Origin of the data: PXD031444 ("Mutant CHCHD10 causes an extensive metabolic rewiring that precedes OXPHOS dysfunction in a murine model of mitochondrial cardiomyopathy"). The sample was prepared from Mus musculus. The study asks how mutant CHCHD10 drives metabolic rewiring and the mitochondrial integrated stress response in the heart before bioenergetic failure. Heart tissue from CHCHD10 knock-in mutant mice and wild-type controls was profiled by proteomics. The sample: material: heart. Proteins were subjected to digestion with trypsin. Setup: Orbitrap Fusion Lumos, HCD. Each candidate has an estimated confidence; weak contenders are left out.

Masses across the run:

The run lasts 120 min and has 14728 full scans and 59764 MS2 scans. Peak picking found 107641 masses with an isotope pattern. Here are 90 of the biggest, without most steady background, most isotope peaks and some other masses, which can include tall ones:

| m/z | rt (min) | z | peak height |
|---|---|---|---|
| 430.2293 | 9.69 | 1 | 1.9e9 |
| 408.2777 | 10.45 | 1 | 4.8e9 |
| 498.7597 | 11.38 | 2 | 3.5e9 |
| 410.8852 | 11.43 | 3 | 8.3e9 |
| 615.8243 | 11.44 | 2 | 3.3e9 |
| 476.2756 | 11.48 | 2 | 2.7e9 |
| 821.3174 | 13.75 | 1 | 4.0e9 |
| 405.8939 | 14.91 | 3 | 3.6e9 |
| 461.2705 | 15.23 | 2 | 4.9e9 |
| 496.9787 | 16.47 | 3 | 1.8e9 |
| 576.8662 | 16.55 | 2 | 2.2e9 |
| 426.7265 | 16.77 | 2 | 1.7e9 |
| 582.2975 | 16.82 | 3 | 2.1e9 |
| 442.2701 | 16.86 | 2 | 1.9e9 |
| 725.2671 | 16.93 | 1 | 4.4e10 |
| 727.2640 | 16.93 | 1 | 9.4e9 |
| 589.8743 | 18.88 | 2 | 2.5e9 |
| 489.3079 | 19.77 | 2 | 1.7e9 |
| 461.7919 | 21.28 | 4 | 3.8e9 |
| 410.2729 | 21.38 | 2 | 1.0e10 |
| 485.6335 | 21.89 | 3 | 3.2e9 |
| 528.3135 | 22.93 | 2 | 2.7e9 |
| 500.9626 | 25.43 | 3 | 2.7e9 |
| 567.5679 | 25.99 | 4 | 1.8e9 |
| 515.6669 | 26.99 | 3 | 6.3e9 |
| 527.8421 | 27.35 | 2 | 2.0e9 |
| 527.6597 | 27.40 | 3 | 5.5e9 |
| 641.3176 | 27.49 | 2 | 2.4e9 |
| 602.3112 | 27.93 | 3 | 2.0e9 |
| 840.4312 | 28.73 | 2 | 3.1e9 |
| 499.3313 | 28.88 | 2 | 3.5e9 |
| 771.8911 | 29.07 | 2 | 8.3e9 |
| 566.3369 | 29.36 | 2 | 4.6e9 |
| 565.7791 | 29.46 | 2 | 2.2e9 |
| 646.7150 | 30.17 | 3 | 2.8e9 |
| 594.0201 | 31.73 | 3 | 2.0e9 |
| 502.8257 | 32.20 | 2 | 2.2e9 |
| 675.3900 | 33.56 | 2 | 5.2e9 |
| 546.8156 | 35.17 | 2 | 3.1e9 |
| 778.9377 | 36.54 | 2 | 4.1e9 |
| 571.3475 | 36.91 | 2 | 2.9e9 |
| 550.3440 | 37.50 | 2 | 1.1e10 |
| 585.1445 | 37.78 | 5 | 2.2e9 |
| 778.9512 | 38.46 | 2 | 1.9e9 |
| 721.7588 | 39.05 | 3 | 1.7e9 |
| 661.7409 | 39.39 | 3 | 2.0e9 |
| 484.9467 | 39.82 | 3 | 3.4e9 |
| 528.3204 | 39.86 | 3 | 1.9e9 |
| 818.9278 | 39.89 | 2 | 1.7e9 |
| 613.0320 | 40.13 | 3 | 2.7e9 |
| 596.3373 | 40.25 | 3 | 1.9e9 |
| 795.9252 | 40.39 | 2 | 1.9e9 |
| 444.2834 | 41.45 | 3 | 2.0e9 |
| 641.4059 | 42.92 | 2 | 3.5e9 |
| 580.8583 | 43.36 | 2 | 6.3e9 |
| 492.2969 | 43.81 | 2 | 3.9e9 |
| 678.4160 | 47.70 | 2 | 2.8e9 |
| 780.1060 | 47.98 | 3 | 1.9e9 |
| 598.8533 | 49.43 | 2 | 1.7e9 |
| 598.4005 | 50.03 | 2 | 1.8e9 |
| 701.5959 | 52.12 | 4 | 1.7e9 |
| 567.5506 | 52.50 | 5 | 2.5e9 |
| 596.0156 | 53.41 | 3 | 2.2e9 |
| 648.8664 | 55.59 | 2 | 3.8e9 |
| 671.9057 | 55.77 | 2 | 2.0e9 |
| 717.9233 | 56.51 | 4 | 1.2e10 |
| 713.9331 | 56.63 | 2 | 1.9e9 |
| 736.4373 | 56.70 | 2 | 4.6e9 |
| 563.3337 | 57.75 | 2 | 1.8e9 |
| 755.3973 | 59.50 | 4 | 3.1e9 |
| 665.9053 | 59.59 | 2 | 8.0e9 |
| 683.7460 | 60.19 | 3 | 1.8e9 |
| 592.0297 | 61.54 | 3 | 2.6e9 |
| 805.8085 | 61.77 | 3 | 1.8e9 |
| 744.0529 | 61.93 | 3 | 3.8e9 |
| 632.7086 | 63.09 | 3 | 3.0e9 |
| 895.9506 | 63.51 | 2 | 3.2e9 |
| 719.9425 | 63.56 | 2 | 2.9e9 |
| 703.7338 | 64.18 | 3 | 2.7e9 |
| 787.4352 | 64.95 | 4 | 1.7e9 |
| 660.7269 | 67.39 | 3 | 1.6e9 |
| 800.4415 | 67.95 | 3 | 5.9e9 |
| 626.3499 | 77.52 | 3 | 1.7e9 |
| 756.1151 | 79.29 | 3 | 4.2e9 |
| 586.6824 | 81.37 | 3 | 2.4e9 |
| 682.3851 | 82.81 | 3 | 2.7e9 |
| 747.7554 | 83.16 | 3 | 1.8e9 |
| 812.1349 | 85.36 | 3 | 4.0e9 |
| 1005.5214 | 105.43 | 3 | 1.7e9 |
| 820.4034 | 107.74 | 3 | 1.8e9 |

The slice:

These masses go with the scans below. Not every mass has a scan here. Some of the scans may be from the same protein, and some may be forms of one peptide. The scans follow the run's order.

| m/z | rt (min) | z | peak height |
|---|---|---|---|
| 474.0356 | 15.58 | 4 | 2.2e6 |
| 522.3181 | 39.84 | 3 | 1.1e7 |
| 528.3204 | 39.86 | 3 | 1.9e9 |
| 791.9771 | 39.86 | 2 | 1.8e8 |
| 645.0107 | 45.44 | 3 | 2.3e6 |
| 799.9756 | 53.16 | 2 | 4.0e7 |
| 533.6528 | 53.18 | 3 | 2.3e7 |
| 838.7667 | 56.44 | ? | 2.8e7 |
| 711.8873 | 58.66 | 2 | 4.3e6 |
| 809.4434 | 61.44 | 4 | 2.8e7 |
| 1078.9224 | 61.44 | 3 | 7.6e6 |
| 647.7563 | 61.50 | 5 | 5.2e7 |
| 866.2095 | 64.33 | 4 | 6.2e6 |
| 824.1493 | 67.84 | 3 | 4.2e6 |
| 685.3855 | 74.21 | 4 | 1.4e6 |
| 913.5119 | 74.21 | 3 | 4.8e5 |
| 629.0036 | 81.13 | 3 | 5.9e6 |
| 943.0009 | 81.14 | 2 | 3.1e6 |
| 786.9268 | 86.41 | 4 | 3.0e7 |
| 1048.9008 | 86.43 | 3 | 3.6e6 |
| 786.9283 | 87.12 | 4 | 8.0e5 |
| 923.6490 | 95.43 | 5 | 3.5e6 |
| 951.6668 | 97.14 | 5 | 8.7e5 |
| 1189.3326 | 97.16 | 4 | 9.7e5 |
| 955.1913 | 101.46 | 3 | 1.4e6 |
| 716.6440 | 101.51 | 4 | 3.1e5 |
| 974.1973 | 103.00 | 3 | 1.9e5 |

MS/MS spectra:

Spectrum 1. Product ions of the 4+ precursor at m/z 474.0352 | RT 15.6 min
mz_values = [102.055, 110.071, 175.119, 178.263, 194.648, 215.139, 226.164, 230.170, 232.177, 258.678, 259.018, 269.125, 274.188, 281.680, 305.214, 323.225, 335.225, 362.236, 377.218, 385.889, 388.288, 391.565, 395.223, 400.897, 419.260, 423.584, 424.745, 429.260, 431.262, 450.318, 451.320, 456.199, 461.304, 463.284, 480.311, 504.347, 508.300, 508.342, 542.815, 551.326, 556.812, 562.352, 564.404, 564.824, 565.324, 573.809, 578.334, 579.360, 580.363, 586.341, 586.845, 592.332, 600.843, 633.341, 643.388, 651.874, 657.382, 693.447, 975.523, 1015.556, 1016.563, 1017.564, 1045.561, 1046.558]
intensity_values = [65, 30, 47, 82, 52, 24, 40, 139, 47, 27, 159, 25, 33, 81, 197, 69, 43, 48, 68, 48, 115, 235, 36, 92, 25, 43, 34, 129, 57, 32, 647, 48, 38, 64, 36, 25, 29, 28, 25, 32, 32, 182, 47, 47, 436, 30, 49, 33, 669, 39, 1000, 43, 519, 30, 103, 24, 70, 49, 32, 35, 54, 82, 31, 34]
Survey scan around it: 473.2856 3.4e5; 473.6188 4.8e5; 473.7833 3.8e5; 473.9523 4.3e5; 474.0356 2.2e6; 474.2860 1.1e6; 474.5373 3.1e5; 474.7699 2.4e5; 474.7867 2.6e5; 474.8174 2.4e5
Rank 1: GTK(tmtpro)NRPGNALEK(tmtpro)
Certainty: firm
Peak identities: 102.055 = E immonium, 226.164 = y1++, 269.125 = int. PGN, 281.680 = y2-H2O++, 305.214 = tag ion, 377.218 = b8+++, 400.897 = b9+++, 431.262 = b5++, 451.320 = y1, 508.300 = b7++, 556.812 = b8-NH3++, 562.352 = y2-H2O, 565.324 = b8++, 580.363 = y2, 586.341 = y8-NH3++, 592.332 = b9-NH3++, 600.843 = b9++, 651.874 = y9++, 657.382 = b10++, 693.447 = y3

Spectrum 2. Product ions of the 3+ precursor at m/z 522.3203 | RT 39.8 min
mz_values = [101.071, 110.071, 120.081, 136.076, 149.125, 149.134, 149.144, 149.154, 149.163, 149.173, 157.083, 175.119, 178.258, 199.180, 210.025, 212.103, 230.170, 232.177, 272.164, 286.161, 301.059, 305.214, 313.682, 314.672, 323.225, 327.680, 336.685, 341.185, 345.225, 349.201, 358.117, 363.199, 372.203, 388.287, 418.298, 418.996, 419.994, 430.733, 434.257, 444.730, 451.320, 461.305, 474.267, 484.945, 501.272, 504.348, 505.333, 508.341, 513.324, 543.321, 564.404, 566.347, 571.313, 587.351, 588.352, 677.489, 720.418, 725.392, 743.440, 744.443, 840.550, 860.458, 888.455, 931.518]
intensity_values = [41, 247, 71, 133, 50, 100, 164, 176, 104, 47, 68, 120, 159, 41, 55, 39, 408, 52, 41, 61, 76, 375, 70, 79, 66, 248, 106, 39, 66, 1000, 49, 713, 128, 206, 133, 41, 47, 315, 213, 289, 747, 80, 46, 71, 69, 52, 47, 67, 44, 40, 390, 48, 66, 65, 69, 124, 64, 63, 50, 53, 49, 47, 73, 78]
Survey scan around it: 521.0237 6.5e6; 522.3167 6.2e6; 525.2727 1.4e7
Rank 1: (tmtpro)-EHT(-h2o)AYLIK(tmtpro)
Certainty: good
Peak identities: 110.071 = H immonium, 136.076 = Y immonium, 286.161 = b2++, 305.214 = tag ion, 327.680 = b3++, 363.199 = b4++, 434.257 = b1, 444.730 = b5++, 451.320 = y1, 501.272 = b6++, 543.321 = a2, 564.404 = y2, 566.347 = y7++, 571.313 = b2, 677.489 = y3, 725.392 = b4, 840.550 = y4, 860.458 = a5, 888.455 = b5

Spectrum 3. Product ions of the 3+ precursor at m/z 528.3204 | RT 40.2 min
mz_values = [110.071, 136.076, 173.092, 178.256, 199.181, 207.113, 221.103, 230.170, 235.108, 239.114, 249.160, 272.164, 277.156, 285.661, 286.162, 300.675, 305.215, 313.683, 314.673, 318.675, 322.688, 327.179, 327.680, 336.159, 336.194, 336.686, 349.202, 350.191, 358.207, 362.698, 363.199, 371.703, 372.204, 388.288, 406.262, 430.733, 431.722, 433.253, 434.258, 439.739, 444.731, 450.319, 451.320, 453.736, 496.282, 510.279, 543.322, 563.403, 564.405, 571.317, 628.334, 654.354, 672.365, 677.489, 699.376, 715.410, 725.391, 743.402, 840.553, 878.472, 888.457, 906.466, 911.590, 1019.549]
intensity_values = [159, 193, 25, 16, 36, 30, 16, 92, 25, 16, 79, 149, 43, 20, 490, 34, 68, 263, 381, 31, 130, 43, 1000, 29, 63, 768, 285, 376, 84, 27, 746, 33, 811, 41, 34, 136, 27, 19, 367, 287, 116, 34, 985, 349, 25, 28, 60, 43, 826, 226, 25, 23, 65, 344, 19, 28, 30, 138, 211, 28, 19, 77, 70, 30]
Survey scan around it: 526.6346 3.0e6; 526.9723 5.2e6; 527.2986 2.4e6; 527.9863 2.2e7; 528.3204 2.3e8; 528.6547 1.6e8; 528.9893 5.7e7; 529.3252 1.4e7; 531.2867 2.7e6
Compared with scan 2, this peptide measures about 18.00 Da heavier. The peaks in common include that scan's b1, b2, b2++, y1, y2, y3 and y4. Shifted by that mass, divided by the ion's charge: that scan's b3++ to 336.686, b4 to 743.402, b4++ to 372.204, b5 to 906.466, b5++ to 453.736.
Rank 1: (tmtpro)-EHTAYLIK(tmtpro)
Certainty: firm
Peak identities: 110.071 = H immonium, 136.076 = Y immonium, 173.092 = int. TA, 207.113 = int. AY-CO, 221.103 = int. HT-H2O, 235.108 = int. AY, 239.114 = int. HT, 277.156 = b2-H2O++, 286.162 = b2++, 305.215 = tag ion, 327.680 = b3-H2O++, 336.159 = int. TAY, 336.686 = b3++, 363.199 = b4-H2O++, 372.204 = b4++, 406.262 = a1, 434.258 = b1, 444.731 = b5-H2O++, 451.320 = y1, 453.736 = b5++, 510.279 = b6++, 543.322 = a2, 564.405 = y2, 571.317 = b2, 654.354 = b3-H2O, 672.365 = b3, 677.489 = y3, 715.410 = a4, 725.391 = b4-H2O, 743.402 = b4, 840.553 = y4, 878.472 = a5, 888.457 = b5-H2O, 906.466 = b5, 911.590 = y5, 1019.549 = b6

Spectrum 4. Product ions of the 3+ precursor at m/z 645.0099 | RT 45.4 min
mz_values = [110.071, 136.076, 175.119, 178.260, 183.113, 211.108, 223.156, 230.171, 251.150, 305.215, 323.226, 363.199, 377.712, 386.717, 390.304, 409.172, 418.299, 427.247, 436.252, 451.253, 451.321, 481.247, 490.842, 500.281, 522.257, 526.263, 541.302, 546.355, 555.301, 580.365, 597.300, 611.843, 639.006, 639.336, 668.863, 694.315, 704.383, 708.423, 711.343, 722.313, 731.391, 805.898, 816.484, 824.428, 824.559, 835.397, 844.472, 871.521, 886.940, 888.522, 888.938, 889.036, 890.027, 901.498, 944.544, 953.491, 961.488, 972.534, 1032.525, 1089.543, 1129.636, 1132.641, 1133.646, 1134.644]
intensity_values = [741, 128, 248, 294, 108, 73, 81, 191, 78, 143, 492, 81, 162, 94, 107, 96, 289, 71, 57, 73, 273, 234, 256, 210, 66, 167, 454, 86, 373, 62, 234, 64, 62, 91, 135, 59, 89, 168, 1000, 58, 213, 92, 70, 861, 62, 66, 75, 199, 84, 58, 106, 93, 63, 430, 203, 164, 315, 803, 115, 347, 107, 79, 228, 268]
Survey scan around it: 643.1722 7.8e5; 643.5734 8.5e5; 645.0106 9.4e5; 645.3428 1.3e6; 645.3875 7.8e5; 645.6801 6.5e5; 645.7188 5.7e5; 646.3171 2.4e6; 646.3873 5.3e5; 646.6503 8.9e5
Rank 1: (tmtpro)-EVES(-h2o)IGAHLNAYSTR
Certainty: speculative
Alternative assignments: (tmtpro)-E(-h2o)VESIGAHLNAYSTR (speculative); (tmtpro)-EVE(-h2o)SIGAHLNAYSTR (speculative)
Peak identities under the best match: 110.071 = H immonium, 136.076 = Y immonium, 175.119 = y1, 183.113 = int. S(-h2o)I, 223.156 = int. HL-CO, 251.150 = int. HL, 305.215 = tag ion, 363.199 = y3, 481.247 = y8++, 526.263 = y4, 555.301 = b8++, 597.300 = y5, 611.843 = b9++, 639.006 = p-H2O+++, 639.336 = p-NH3+++, 668.863 = b10++, 694.315 = y6-NH3, 704.383 = b11++, 711.343 = y6, 731.391 = b4, 816.484 = a5, 824.428 = y7, 844.472 = b5, 901.498 = b6, 944.544 = a7, 961.488 = y8, 972.534 = b7, 1032.525 = y9, 1089.543 = y10

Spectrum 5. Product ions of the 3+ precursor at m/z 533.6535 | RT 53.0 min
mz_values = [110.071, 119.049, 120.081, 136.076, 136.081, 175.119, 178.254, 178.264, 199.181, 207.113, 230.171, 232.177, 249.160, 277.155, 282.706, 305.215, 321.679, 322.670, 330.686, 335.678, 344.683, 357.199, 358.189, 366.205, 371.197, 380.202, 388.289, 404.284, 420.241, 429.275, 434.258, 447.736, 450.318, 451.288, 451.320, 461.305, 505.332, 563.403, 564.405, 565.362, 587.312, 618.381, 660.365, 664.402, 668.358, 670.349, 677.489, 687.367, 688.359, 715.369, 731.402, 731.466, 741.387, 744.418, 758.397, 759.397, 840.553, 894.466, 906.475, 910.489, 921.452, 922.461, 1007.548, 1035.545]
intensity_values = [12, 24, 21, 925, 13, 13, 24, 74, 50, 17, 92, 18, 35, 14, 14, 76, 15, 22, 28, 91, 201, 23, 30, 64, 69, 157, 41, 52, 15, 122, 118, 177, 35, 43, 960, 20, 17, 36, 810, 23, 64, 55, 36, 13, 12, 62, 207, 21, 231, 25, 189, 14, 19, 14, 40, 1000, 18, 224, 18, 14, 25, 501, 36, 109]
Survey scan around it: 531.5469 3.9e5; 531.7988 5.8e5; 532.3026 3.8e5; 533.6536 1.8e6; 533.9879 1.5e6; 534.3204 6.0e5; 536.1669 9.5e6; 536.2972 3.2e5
Against scan 3, this peptide measures about 16.00 Da heavier. Shared peaks include scan 3's b1, y1, y2, y3 and y4. Shifted by that mass, divided by the ion's charge: scan 3's b2 to 587.312, b3 to 688.359, b3++ to 344.683, b4 to 759.397, b4++ to 380.202.
Rank 1: (tmtpro)-EH(ox)TAYLIK(tmtpro)
Certainty: good
Peak identities: 110.071 = H immonium, 136.076 = Y immonium, 249.160 = int. YL-CO, 277.155 = int. YL, 282.706 = y2++, 305.215 = tag ion, 335.678 = b3-H2O++, 344.683 = b3++, 371.197 = b4-H2O++, 380.202 = b4++, 434.258 = b1, 451.320 = y1, 564.405 = y2, 587.312 = b2, 660.365 = a3, 670.349 = b3-H2O, 677.489 = y3, 688.359 = b3, 731.402 = a4, 741.387 = b4-H2O, 759.397 = b4, 840.553 = y4, 894.466 = a5, 922.461 = b5, 1007.548 = a6, 1035.545 = b6

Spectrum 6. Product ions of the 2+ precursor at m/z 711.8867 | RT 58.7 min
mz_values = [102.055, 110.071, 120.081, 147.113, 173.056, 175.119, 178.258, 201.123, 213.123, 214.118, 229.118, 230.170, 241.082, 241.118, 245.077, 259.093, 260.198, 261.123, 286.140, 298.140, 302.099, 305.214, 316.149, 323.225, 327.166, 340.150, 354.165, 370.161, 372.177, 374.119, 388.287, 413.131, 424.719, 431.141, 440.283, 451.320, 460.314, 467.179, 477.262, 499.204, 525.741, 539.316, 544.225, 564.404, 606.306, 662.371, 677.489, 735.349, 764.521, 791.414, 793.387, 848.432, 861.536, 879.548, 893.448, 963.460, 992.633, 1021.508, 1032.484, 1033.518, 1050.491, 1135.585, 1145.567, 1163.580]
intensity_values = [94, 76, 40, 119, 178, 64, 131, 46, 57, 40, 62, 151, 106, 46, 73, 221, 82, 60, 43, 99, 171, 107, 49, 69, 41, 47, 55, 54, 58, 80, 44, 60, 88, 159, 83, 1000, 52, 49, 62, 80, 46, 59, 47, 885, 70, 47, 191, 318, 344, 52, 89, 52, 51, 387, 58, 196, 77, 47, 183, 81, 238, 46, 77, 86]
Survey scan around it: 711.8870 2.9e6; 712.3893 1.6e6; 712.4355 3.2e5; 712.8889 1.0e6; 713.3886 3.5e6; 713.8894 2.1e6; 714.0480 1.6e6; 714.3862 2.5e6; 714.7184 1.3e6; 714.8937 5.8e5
Rank 1: GDEELDSLIK(tmtpro)
Certainty: firm
Peak identities: 102.055 = E immonium, 173.056 = b2, 201.123 = int. SL, 229.118 = int. LD, 241.082 = int. EE-H2O, 245.077 = int. DE, 259.093 = int. EE, 298.140 = int. LDS-H2O, 302.099 = b3, 305.214 = tag ion, 316.149 = int. LDS, 354.165 = int. EEL-H2O, 372.177 = int. EEL, 374.119 = int. DEE, 413.131 = b4-H2O, 431.141 = b4, 451.320 = y1, 544.225 = b5, 564.404 = y2, 677.489 = y3, 764.521 = y4, 861.536 = y5-H2O, 879.548 = y5, 992.633 = y6

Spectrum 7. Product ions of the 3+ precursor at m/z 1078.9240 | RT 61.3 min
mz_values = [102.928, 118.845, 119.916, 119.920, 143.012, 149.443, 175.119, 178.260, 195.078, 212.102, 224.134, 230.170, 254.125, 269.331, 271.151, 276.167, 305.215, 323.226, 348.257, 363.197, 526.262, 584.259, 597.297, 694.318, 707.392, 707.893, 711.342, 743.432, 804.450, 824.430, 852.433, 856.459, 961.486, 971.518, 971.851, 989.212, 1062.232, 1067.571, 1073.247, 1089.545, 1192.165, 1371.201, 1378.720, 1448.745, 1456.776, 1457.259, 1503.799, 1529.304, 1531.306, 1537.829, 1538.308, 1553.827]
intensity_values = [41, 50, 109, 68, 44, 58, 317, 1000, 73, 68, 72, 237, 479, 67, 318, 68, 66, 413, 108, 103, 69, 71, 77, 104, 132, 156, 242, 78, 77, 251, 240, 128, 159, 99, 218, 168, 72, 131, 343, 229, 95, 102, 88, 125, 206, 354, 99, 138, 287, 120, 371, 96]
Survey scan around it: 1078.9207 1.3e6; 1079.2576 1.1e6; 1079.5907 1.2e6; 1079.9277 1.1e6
Rank 1: (tmtpro)-NRPGNALEK(tmtpro)EVESIGAHLNAYSTR
Certainty: good
Peak identities: 175.119 = y1, 276.167 = y2, 305.215 = tag ion, 363.197 = y3, 526.262 = y4, 597.297 = y5, 694.318 = y6-NH3, 711.342 = y6, 824.430 = y7, 961.486 = y8, 1073.247 = p-NH3+++, 1089.545 = y10

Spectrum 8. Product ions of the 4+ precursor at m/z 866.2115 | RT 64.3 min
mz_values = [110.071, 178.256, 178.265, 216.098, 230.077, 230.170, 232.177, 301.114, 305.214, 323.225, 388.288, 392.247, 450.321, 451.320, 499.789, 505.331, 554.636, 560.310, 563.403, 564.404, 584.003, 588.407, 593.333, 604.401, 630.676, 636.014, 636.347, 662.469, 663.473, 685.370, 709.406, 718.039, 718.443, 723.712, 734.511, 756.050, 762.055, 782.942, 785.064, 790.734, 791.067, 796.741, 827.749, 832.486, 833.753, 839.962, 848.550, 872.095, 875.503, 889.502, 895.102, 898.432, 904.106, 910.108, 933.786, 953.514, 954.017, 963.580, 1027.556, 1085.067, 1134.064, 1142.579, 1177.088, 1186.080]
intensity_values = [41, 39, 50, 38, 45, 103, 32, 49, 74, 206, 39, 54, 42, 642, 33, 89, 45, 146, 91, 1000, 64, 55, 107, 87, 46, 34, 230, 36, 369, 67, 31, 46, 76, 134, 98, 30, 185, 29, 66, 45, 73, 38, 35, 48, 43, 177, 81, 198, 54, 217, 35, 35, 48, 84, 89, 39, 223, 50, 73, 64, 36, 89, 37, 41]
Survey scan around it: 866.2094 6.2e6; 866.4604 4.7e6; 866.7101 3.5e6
Rank 1: no reliable match

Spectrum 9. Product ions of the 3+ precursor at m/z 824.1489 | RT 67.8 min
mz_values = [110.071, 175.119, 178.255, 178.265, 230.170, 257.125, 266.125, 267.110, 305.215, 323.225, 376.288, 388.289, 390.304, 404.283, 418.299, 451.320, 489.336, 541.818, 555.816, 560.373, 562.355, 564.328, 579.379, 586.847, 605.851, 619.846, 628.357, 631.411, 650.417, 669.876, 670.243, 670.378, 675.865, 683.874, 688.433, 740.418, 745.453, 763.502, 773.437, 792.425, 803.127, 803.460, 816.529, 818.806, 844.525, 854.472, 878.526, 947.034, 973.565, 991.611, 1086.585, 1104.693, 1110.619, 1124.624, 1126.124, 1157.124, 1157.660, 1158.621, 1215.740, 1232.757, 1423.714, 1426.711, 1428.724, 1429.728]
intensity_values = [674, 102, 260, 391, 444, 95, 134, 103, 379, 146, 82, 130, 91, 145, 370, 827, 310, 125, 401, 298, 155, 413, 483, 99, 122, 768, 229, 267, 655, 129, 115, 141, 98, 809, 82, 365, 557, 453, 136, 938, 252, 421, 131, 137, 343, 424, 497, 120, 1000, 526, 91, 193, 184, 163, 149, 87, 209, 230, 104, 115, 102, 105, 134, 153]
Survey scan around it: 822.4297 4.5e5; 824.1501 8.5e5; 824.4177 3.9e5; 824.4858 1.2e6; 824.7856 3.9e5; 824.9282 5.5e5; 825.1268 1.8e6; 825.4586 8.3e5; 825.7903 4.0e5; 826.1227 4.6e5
Rank 1: (tmtpro)-LAAAGGVEHQQLLDLAQK(tmtpro)
Certainty: firm
Peak identities: 110.071 = H immonium, 257.125 = int. QQ, 266.125 = int. HQ, 267.110 = int. EH, 305.215 = tag ion, 390.304 = a1, 418.299 = b1, 451.320 = y1, 489.336 = b2, 555.816 = b9++, 560.373 = b3, 562.355 = y2-NH3, 579.379 = y2, 619.846 = b10++, 631.411 = b4, 650.417 = y3, 683.874 = b11++, 688.433 = b5, 740.418 = b12++, 745.453 = b6, 763.502 = y4, 816.529 = a7, 844.525 = b7, 854.472 = b14++, 878.526 = y5, 947.034 = y15-H2O++, 973.565 = b8, 991.611 = y6, 1104.693 = y7, 1110.619 = b9, 1232.757 = y8

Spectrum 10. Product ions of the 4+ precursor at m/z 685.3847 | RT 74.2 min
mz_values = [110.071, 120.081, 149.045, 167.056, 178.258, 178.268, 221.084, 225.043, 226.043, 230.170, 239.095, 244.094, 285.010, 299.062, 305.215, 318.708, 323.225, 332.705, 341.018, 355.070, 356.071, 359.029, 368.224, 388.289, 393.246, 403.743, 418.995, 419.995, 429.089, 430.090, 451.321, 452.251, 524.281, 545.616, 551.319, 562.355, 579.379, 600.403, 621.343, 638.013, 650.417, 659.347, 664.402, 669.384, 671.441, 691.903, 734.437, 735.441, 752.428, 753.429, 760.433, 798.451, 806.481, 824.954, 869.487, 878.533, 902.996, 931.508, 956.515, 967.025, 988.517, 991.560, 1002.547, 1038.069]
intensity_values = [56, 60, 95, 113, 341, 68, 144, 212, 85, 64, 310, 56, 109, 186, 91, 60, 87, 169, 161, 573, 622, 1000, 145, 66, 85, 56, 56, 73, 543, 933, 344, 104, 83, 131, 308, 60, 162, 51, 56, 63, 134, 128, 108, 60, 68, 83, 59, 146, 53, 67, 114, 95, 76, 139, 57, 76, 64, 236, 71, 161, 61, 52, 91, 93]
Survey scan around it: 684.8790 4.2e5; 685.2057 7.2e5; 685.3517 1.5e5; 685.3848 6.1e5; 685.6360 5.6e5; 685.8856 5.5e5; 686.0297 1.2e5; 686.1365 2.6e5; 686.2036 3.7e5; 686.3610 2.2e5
Against scan 9, this peptide measures about 268.08 Da heavier. Shared peaks include that scan's y1, y2 and y3. Moved by the same mass, divided by the ion's charge: that scan's b14++ to 988.517 (b16++ here).
Rank 1: (tmtpro)-M(ox)VLAAAGGVEHQQLLDLAQK(tmtpro), carrying a sodium ion in place of a proton (+21.982 Da) at an undetermined site
Certainty: good
Peak identities: 110.071 = H immonium, 305.215 = tag ion, 451.321 = y1, 452.251 = b1, 551.319 = b2, 562.355 = y2-NH3, 579.379 = y2, 600.403 = b3-CH4SO, 621.343 = y14+++, 650.417 = y3, 664.402 = b3, 669.384 = p-CH4SO++++, 671.441 = b4-CH4SO, 691.903 = y9++, 735.441 = b4, 760.433 = y10++, 806.481 = b5, 824.954 = y11++, 902.996 = y13++, 931.508 = y14++, 967.025 = y15++, 988.517 = b16++, 991.560 = b8, 1002.547 = y16++, 1038.069 = y17++

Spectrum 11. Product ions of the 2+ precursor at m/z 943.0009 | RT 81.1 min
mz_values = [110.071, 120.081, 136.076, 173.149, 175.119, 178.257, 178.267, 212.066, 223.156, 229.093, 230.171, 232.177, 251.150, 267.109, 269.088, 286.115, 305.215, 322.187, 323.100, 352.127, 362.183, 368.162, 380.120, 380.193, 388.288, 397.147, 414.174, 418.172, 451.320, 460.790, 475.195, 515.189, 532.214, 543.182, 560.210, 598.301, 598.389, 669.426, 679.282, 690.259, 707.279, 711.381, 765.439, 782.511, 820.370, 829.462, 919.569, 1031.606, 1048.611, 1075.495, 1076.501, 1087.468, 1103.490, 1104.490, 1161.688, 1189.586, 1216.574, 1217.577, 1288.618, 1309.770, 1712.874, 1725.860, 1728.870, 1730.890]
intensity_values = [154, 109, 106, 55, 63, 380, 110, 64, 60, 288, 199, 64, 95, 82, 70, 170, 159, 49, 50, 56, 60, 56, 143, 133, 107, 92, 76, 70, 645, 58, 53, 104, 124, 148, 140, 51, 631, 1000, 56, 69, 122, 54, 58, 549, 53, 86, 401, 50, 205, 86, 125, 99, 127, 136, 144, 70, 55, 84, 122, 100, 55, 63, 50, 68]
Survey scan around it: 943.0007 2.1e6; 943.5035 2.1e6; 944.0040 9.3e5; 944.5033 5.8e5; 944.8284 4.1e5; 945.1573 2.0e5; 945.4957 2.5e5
Rank 1: NNGAGYFLEHLAFK(tmtpro)
Certainty: firm
Peak identities: 110.071 = H immonium, 120.081 = F immonium, 136.076 = Y immonium, 212.066 = b2-NH3, 223.156 = int. HL-CO, 229.093 = b2, 251.150 = int. HL, 267.109 = int. EH, 269.088 = b3-NH3, 286.115 = b3, 305.215 = tag ion, 322.187 = int. HLA, 362.183 = int. LEH-H2O, 368.162 = int. GYF, 380.193 = int. LEH, 397.147 = b5-NH3, 414.174 = b5, 451.320 = y1, 560.210 = b6-NH3, 598.389 = y2, 669.426 = y3, 707.279 = b7-NH3, 782.511 = y4, 820.370 = b8-NH3, 919.569 = y5, 1048.611 = y6, 1075.495 = a10, 1103.490 = b10, 1104.490 = b10 M+1, 1161.688 = y7, 1216.574 = b11

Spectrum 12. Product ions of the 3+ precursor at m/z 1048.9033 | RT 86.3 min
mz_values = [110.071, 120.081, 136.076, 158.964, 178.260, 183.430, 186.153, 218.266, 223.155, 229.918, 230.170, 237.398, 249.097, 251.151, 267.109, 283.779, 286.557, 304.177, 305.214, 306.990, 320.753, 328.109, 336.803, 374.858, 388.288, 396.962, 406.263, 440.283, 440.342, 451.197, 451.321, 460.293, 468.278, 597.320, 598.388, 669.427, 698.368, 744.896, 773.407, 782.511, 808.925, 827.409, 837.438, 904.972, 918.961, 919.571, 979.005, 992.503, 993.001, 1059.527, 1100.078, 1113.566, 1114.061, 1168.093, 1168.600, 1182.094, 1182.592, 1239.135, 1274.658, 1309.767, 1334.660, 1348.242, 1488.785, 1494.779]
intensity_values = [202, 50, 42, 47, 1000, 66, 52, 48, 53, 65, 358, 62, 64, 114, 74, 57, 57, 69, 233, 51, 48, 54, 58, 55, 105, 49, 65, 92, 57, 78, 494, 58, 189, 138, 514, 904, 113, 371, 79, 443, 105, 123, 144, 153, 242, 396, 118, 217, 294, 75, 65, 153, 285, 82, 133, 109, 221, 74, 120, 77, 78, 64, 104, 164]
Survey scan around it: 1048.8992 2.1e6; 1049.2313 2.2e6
Relative to scan 11, this peptide measures about 1259.70 Da heavier. Shared peaks include scan 11's y1, y2, y3, y4 and y5. Moved by the same mass: scan 11's b2 to 1488.785 (b7 here).
Rank 1: (tmtpro)-YETEK(tmtpro)NN(deam)GAGYFLEHLAFK(tmtpro)
Certainty: firm
Peak identities: 110.071 = H immonium, 120.081 = F immonium, 136.076 = Y immonium, 223.155 = int. HL-CO, 249.097 = int. EH-H2O, 251.151 = int. HL, 267.109 = int. EH, 305.214 = tag ion, 440.283 = a1, 451.321 = y1, 460.293 = y5++, 468.278 = b1, 597.320 = b2, 598.388 = y2, 669.427 = y3, 698.368 = b3, 744.896 = b7++, 773.407 = b8++, 782.511 = y4, 808.925 = b9++, 827.409 = b4, 837.438 = b10++, 918.961 = b11++, 919.571 = y5, 992.503 = b12++, 993.001 = b12++ M+1, 1113.566 = b14++, 1114.061 = b14++ M+1, 1182.094 = b15++, 1182.592 = b15++ M+1, 1488.785 = b7

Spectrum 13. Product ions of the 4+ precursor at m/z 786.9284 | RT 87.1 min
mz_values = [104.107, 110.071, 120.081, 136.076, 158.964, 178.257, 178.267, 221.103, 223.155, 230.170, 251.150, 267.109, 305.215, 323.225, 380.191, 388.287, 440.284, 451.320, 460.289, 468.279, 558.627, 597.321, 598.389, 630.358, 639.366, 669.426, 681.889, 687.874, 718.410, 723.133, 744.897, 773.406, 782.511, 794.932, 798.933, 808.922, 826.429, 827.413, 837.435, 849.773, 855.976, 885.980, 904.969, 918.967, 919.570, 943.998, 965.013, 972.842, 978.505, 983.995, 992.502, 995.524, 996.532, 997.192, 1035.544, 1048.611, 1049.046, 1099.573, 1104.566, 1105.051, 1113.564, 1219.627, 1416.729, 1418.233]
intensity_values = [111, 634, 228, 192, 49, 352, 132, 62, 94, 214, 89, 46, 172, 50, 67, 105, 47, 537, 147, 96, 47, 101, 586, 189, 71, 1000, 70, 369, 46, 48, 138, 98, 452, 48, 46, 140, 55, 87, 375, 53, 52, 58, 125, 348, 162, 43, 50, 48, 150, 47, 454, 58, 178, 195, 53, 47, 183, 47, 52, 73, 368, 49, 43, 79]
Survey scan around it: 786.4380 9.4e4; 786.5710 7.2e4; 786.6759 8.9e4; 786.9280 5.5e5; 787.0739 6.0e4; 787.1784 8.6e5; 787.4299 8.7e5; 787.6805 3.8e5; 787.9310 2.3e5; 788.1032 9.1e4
Same neutral mass as scan 12, at another charge. A modification may sit on another residue here, which would move the fragments between the two sites. Recurring here: scan 12's b12++, b14++, y1, y2, y3, y4, y5 and y5++.
Rank 1: (tmtpro)-YETEK(tmtpro)N(deam)NGAGYFLEHLAFK(tmtpro)
Certainty: good
Peak identities: 110.071 = H immonium, 120.081 = F immonium, 136.076 = Y immonium, 223.155 = int. HL-CO, 251.150 = int. HL, 267.109 = int. EH, 305.215 = tag ion, 380.191 = int. LEH, 440.284 = a1, 451.320 = y1, 460.289 = y5++, 468.279 = b1, 597.321 = b2, 598.389 = y2, 630.358 = b5++, 669.426 = y3, 687.874 = b6++, 744.897 = b7++, 773.406 = b8++, 782.511 = y4, 808.922 = b9++, 827.413 = b4, 837.435 = b10++, 849.773 = b17+++, 885.980 = y13++, 918.967 = b11++, 919.570 = y5, 983.995 = b12-NH3++, 992.502 = b12++, 1048.611 = y6, 1049.046 = b13++, 1104.566 = b14-H2O++, 1105.051 = b14-NH3++, 1113.564 = b14++

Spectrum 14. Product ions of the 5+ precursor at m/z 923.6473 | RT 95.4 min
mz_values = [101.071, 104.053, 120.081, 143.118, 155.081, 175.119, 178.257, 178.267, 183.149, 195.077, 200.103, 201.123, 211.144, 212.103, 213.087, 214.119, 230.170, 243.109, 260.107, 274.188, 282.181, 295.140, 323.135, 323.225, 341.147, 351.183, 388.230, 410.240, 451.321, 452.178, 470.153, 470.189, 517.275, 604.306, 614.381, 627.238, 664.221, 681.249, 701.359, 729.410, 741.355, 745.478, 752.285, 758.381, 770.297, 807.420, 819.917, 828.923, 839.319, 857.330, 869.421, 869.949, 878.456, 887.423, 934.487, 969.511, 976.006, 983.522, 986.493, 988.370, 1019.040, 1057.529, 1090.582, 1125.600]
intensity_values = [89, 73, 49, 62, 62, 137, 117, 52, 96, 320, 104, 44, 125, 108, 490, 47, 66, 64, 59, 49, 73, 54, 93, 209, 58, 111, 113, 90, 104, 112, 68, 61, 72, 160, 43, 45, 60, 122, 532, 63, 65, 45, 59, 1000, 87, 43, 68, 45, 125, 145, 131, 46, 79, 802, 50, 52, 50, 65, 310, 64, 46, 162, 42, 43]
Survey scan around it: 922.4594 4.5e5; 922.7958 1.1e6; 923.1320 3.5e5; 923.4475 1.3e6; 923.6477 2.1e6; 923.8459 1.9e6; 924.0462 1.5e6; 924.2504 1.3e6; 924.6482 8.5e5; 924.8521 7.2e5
Rank 1: (tmtpro)-EM(ox)QENDASMQNVVFDYLHATAFQGTPLAQAVEGPSENVR
Certainty: tentative
Alternative assignments: (tmtpro)-EMQENDASM(ox)QNVVFDYLHATAFQGTPLAQAVEGPSENVR (speculative)
Peak identities under the best match: 101.071 = Q immonium, 104.053 = M immonium, 120.081 = F immonium, 155.081 = int. GP, 175.119 = y1, 183.149 = int. PL-CO, 200.103 = int. AQ, 211.144 = int. PL, 214.119 = int. NV, 243.109 = int. QN, 260.107 = int. MQ, 274.188 = y2, 282.181 = int. PLA, 351.183 = y6++, 388.230 = y3, 410.240 = int. PLAQ, 517.275 = y4, 604.306 = y5, 701.359 = y6, 741.355 = y7-NH3, 758.381 = y7, 869.421 = y8-H2O, 887.423 = y8, 986.493 = y9, 1057.529 = y10

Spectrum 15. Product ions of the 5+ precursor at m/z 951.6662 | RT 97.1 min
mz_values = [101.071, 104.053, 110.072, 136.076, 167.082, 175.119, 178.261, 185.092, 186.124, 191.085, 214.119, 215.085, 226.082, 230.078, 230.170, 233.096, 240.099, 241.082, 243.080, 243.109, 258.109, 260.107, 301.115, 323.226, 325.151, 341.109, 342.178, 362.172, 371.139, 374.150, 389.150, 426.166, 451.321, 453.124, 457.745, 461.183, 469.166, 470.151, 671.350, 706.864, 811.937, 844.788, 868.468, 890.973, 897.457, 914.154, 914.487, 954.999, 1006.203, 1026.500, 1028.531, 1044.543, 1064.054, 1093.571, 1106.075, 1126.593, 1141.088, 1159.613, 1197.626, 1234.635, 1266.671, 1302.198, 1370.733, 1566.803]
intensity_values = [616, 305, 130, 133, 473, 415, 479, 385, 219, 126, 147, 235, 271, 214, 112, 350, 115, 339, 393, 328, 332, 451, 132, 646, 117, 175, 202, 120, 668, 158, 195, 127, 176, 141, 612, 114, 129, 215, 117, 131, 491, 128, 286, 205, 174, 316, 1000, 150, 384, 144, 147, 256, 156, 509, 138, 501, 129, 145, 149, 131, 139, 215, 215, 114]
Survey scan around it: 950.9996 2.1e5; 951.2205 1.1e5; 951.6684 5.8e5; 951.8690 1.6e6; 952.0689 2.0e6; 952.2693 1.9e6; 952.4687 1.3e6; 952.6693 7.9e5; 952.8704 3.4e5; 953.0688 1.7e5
Rank 1: (tmtpro)-EMQENDASMQNVVFDYLHATAFQGTPLAQAVEGPSENVRR
Certainty: tentative
Peak identities: 101.071 = Q immonium, 104.053 = M immonium, 110.072 = H immonium, 136.076 = Y immonium, 175.119 = y1, 301.115 = int. NDA, 342.178 = int. QNV, 362.172 = int. VFD, 371.139 = int. MQE-H2O, 374.150 = int. MQN, 389.150 = int. MQE, 426.166 = int. FDY, 457.745 = y8++, 461.183 = int. SMQN, 671.350 = y12++, 706.864 = y13++, 811.937 = y15++, 890.973 = y17++, 897.457 = y8-NH3, 914.487 = y8, 954.999 = y18++, 1026.500 = y9-NH3, 1028.531 = y19++, 1064.054 = y20++, 1141.088 = y22-H2O++

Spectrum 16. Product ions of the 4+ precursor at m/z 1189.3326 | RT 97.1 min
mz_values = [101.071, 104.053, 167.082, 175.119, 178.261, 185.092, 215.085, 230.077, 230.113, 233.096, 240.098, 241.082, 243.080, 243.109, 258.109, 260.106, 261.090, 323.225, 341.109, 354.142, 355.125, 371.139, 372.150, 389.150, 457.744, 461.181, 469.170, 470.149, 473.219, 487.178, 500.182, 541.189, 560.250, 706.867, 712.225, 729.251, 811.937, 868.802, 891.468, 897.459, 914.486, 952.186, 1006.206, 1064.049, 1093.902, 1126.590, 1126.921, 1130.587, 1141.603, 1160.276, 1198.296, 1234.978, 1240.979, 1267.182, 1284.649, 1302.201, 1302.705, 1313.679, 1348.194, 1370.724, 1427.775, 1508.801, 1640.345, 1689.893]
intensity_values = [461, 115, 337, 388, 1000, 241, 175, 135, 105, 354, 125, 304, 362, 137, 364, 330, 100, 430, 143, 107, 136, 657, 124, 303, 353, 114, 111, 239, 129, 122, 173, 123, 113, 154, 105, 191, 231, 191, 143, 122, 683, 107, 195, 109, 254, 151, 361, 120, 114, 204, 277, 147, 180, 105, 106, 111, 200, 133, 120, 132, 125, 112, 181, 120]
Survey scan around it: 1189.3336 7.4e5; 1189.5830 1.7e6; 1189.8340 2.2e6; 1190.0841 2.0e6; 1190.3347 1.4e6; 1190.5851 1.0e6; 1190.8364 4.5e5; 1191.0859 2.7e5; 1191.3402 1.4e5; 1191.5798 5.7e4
Rank 1: (tmtpro)-EMQENDASMQNVVFDYLHATAFQGTPLAQAVEGPSENVRR
Certainty: tentative
Peak identities: 101.071 = Q immonium, 104.053 = M immonium, 175.119 = y1, 457.744 = y8++, 706.867 = y13++, 811.937 = y15++, 897.459 = y8-NH3, 914.486 = y8, 1064.049 = y20++, 1348.194 = y25-NH3++, 1508.801 = y14-NH3

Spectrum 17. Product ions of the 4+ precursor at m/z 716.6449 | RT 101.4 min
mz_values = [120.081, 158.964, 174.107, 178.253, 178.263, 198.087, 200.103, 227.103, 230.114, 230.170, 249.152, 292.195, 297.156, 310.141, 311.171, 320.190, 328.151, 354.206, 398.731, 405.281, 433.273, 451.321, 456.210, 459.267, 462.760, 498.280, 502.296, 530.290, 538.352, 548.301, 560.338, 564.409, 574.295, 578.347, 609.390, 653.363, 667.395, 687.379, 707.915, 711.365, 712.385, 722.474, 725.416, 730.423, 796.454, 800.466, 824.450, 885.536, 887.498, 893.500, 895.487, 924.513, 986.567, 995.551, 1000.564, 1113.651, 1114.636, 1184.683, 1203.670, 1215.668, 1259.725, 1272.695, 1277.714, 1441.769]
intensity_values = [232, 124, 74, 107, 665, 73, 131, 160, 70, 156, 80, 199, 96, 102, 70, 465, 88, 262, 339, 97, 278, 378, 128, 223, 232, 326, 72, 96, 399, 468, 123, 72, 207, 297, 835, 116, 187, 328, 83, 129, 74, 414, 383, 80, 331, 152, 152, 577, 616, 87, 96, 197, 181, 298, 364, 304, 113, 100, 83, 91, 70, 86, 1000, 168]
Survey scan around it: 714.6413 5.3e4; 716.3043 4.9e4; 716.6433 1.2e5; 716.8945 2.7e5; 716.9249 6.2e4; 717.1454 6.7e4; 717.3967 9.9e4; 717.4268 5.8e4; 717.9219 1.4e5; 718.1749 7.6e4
Rank 1: (tmtpro)-TATFAQALQSVPETQVSILDNGLR
Certainty: firm
Peak identities: 120.081 = F immonium, 310.141 = int. PET-H2O, 328.151 = int. PET, 456.210 = int. PETQ, 459.267 = y4, 560.338 = b3-H2O, 574.295 = y5, 578.347 = b3, 687.379 = y6, 712.385 = p-NH3++++, 725.416 = b4, 796.454 = b5, 800.466 = y7, 887.498 = y8, 924.513 = b6, 986.567 = y9, 995.551 = b7, 1215.668 = y11, 1441.769 = y13

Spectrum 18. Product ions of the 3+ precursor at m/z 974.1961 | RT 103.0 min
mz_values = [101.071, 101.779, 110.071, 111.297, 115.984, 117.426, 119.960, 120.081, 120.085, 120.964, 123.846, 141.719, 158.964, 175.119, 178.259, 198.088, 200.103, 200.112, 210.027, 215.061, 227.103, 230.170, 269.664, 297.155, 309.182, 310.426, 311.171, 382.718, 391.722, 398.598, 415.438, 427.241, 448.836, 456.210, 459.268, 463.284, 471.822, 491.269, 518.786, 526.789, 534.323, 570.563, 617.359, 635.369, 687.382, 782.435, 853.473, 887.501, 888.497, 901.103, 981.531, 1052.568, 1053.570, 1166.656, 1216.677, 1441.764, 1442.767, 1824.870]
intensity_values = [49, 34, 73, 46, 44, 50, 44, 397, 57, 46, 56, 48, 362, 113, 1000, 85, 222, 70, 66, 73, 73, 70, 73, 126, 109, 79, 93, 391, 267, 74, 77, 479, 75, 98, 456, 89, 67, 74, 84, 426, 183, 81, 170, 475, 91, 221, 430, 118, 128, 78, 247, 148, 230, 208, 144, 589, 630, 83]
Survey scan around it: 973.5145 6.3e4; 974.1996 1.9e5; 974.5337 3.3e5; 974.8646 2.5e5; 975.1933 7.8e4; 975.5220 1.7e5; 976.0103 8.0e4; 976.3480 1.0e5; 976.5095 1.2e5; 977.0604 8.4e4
Compared with scan 17, this peptide measures about 57.02 Da heavier. The peaks in common include scan 17's y4, y6, y8 and y13. Shifted by that mass: scan 17's b3 to 635.369 (b4 here), b4 to 782.435 (b5 here), b5 to 853.473 (b6 here), b6 to 981.531 (b7 here), b7 to 1052.568 (b8 here).
Rank 1: (tmtpro)-GTATFAQALQSVPETQVSILDNGLR
Certainty: firm
Peak identities: 101.071 = Q immonium, 120.081 = F immonium, 175.119 = y1, 456.210 = int. PETQ, 459.268 = y4, 463.284 = b2, 534.323 = b3, 617.359 = b4-H2O, 635.369 = b4, 687.382 = y6, 782.435 = b5, 853.473 = b6, 887.501 = y8, 888.497 = y8 M+1, 981.531 = b7, 1052.568 = b8, 1441.764 = y13, 1442.767 = y13 M+1

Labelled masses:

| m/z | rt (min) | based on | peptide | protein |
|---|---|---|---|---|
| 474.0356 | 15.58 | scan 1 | GTK(tmtpro)NRPGNALEK(tmtpro) | Uqcrc1 |
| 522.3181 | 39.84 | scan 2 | (tmtpro)-EHT(-h2o)AYLIK(tmtpro) | Uqcrc1 |
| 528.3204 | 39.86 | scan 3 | (tmtpro)-EHTAYLIK(tmtpro) | Uqcrc1 |
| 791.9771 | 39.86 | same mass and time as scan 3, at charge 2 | (tmtpro)-EHTAYLIK(tmtpro) | Uqcrc1 |
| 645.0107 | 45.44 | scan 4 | (tmtpro)-EVES(-h2o)IGAHLNAYSTR (site uncertain) | Uqcrc1 |
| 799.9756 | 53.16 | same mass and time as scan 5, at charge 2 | (tmtpro)-EH(ox)TAYLIK(tmtpro) | Uqcrc1 |
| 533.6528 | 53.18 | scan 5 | (tmtpro)-EH(ox)TAYLIK(tmtpro) | Uqcrc1 |
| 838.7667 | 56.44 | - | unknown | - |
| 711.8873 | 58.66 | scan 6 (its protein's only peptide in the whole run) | GDEELDSLIK(tmtpro) | H2az1 (or a close relative) (rests on one peptide) |
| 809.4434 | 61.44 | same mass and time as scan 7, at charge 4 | (tmtpro)-NRPGNALEK(tmtpro)EVESIGAHLNAYSTR | Uqcrc1 |
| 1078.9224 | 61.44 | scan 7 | (tmtpro)-NRPGNALEK(tmtpro)EVESIGAHLNAYSTR | Uqcrc1 |
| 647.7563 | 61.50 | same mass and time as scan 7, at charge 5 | (tmtpro)-NRPGNALEK(tmtpro)EVESIGAHLNAYSTR | Uqcrc1 |
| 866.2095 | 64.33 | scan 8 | unknown | - |
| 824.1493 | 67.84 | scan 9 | (tmtpro)-LAAAGGVEHQQLLDLAQK(tmtpro) | Uqcrc1 |
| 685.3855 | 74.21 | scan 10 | (tmtpro)-M(ox)VLAAAGGVEHQQLLDLAQK(tmtpro) plus a sodium ion in place of a proton (+21.982 Da), site not determined | Uqcrc1 |
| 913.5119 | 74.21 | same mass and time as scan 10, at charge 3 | (tmtpro)-M(ox)VLAAAGGVEHQQLLDLAQK(tmtpro) with a sodium ion in place of a proton (+21.982 Da); the site is not settled | Uqcrc1 |
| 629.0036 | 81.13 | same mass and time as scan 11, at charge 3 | NNGAGYFLEHLAFK(tmtpro) | Uqcrc1 |
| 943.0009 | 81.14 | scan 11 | NNGAGYFLEHLAFK(tmtpro) | Uqcrc1 |
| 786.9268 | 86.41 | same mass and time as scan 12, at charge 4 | (tmtpro)-YETEK(tmtpro)NN(deam)GAGYFLEHLAFK(tmtpro) | Uqcrc1 |
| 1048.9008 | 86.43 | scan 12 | (tmtpro)-YETEK(tmtpro)NN(deam)GAGYFLEHLAFK(tmtpro) | Uqcrc1 |
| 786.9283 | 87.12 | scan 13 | (tmtpro)-YETEK(tmtpro)N(deam)NGAGYFLEHLAFK(tmtpro) | Uqcrc1 |
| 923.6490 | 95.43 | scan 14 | (tmtpro)-EM(ox)QENDASMQNVVFDYLHATAFQGTPLAQAVEGPSENVR (site uncertain) | Uqcrc1 |
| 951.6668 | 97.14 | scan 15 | (tmtpro)-EMQENDASMQNVVFDYLHATAFQGTPLAQAVEGPSENVRR (uncertain) | Uqcrc1, if the peptide is right |
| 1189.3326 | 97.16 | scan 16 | (tmtpro)-EMQENDASMQNVVFDYLHATAFQGTPLAQAVEGPSENVRR (uncertain) | Uqcrc1, if the peptide is right |
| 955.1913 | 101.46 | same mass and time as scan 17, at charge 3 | (tmtpro)-TATFAQALQSVPETQVSILDNGLR | Uqcrc1 |
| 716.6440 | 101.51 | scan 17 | (tmtpro)-TATFAQALQSVPETQVSILDNGLR | Uqcrc1 |
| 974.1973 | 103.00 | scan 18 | (tmtpro)-GTATFAQALQSVPETQVSILDNGLR | Uqcrc1 |

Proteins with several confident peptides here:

- Scans 1, 2, 3, 4, 5, 7, 9, 10, 11, 12, 13, 14, 17 and 18: 11 peptides of Cytochrome b-c1 complex subunit 1, mitochondrial (Uqcrc1, Q9CZ13). These scans cover residues 34-58, 81-134, 171-209 and 229-248 of its 480 residues. Scans 15 and 16 may belong here too.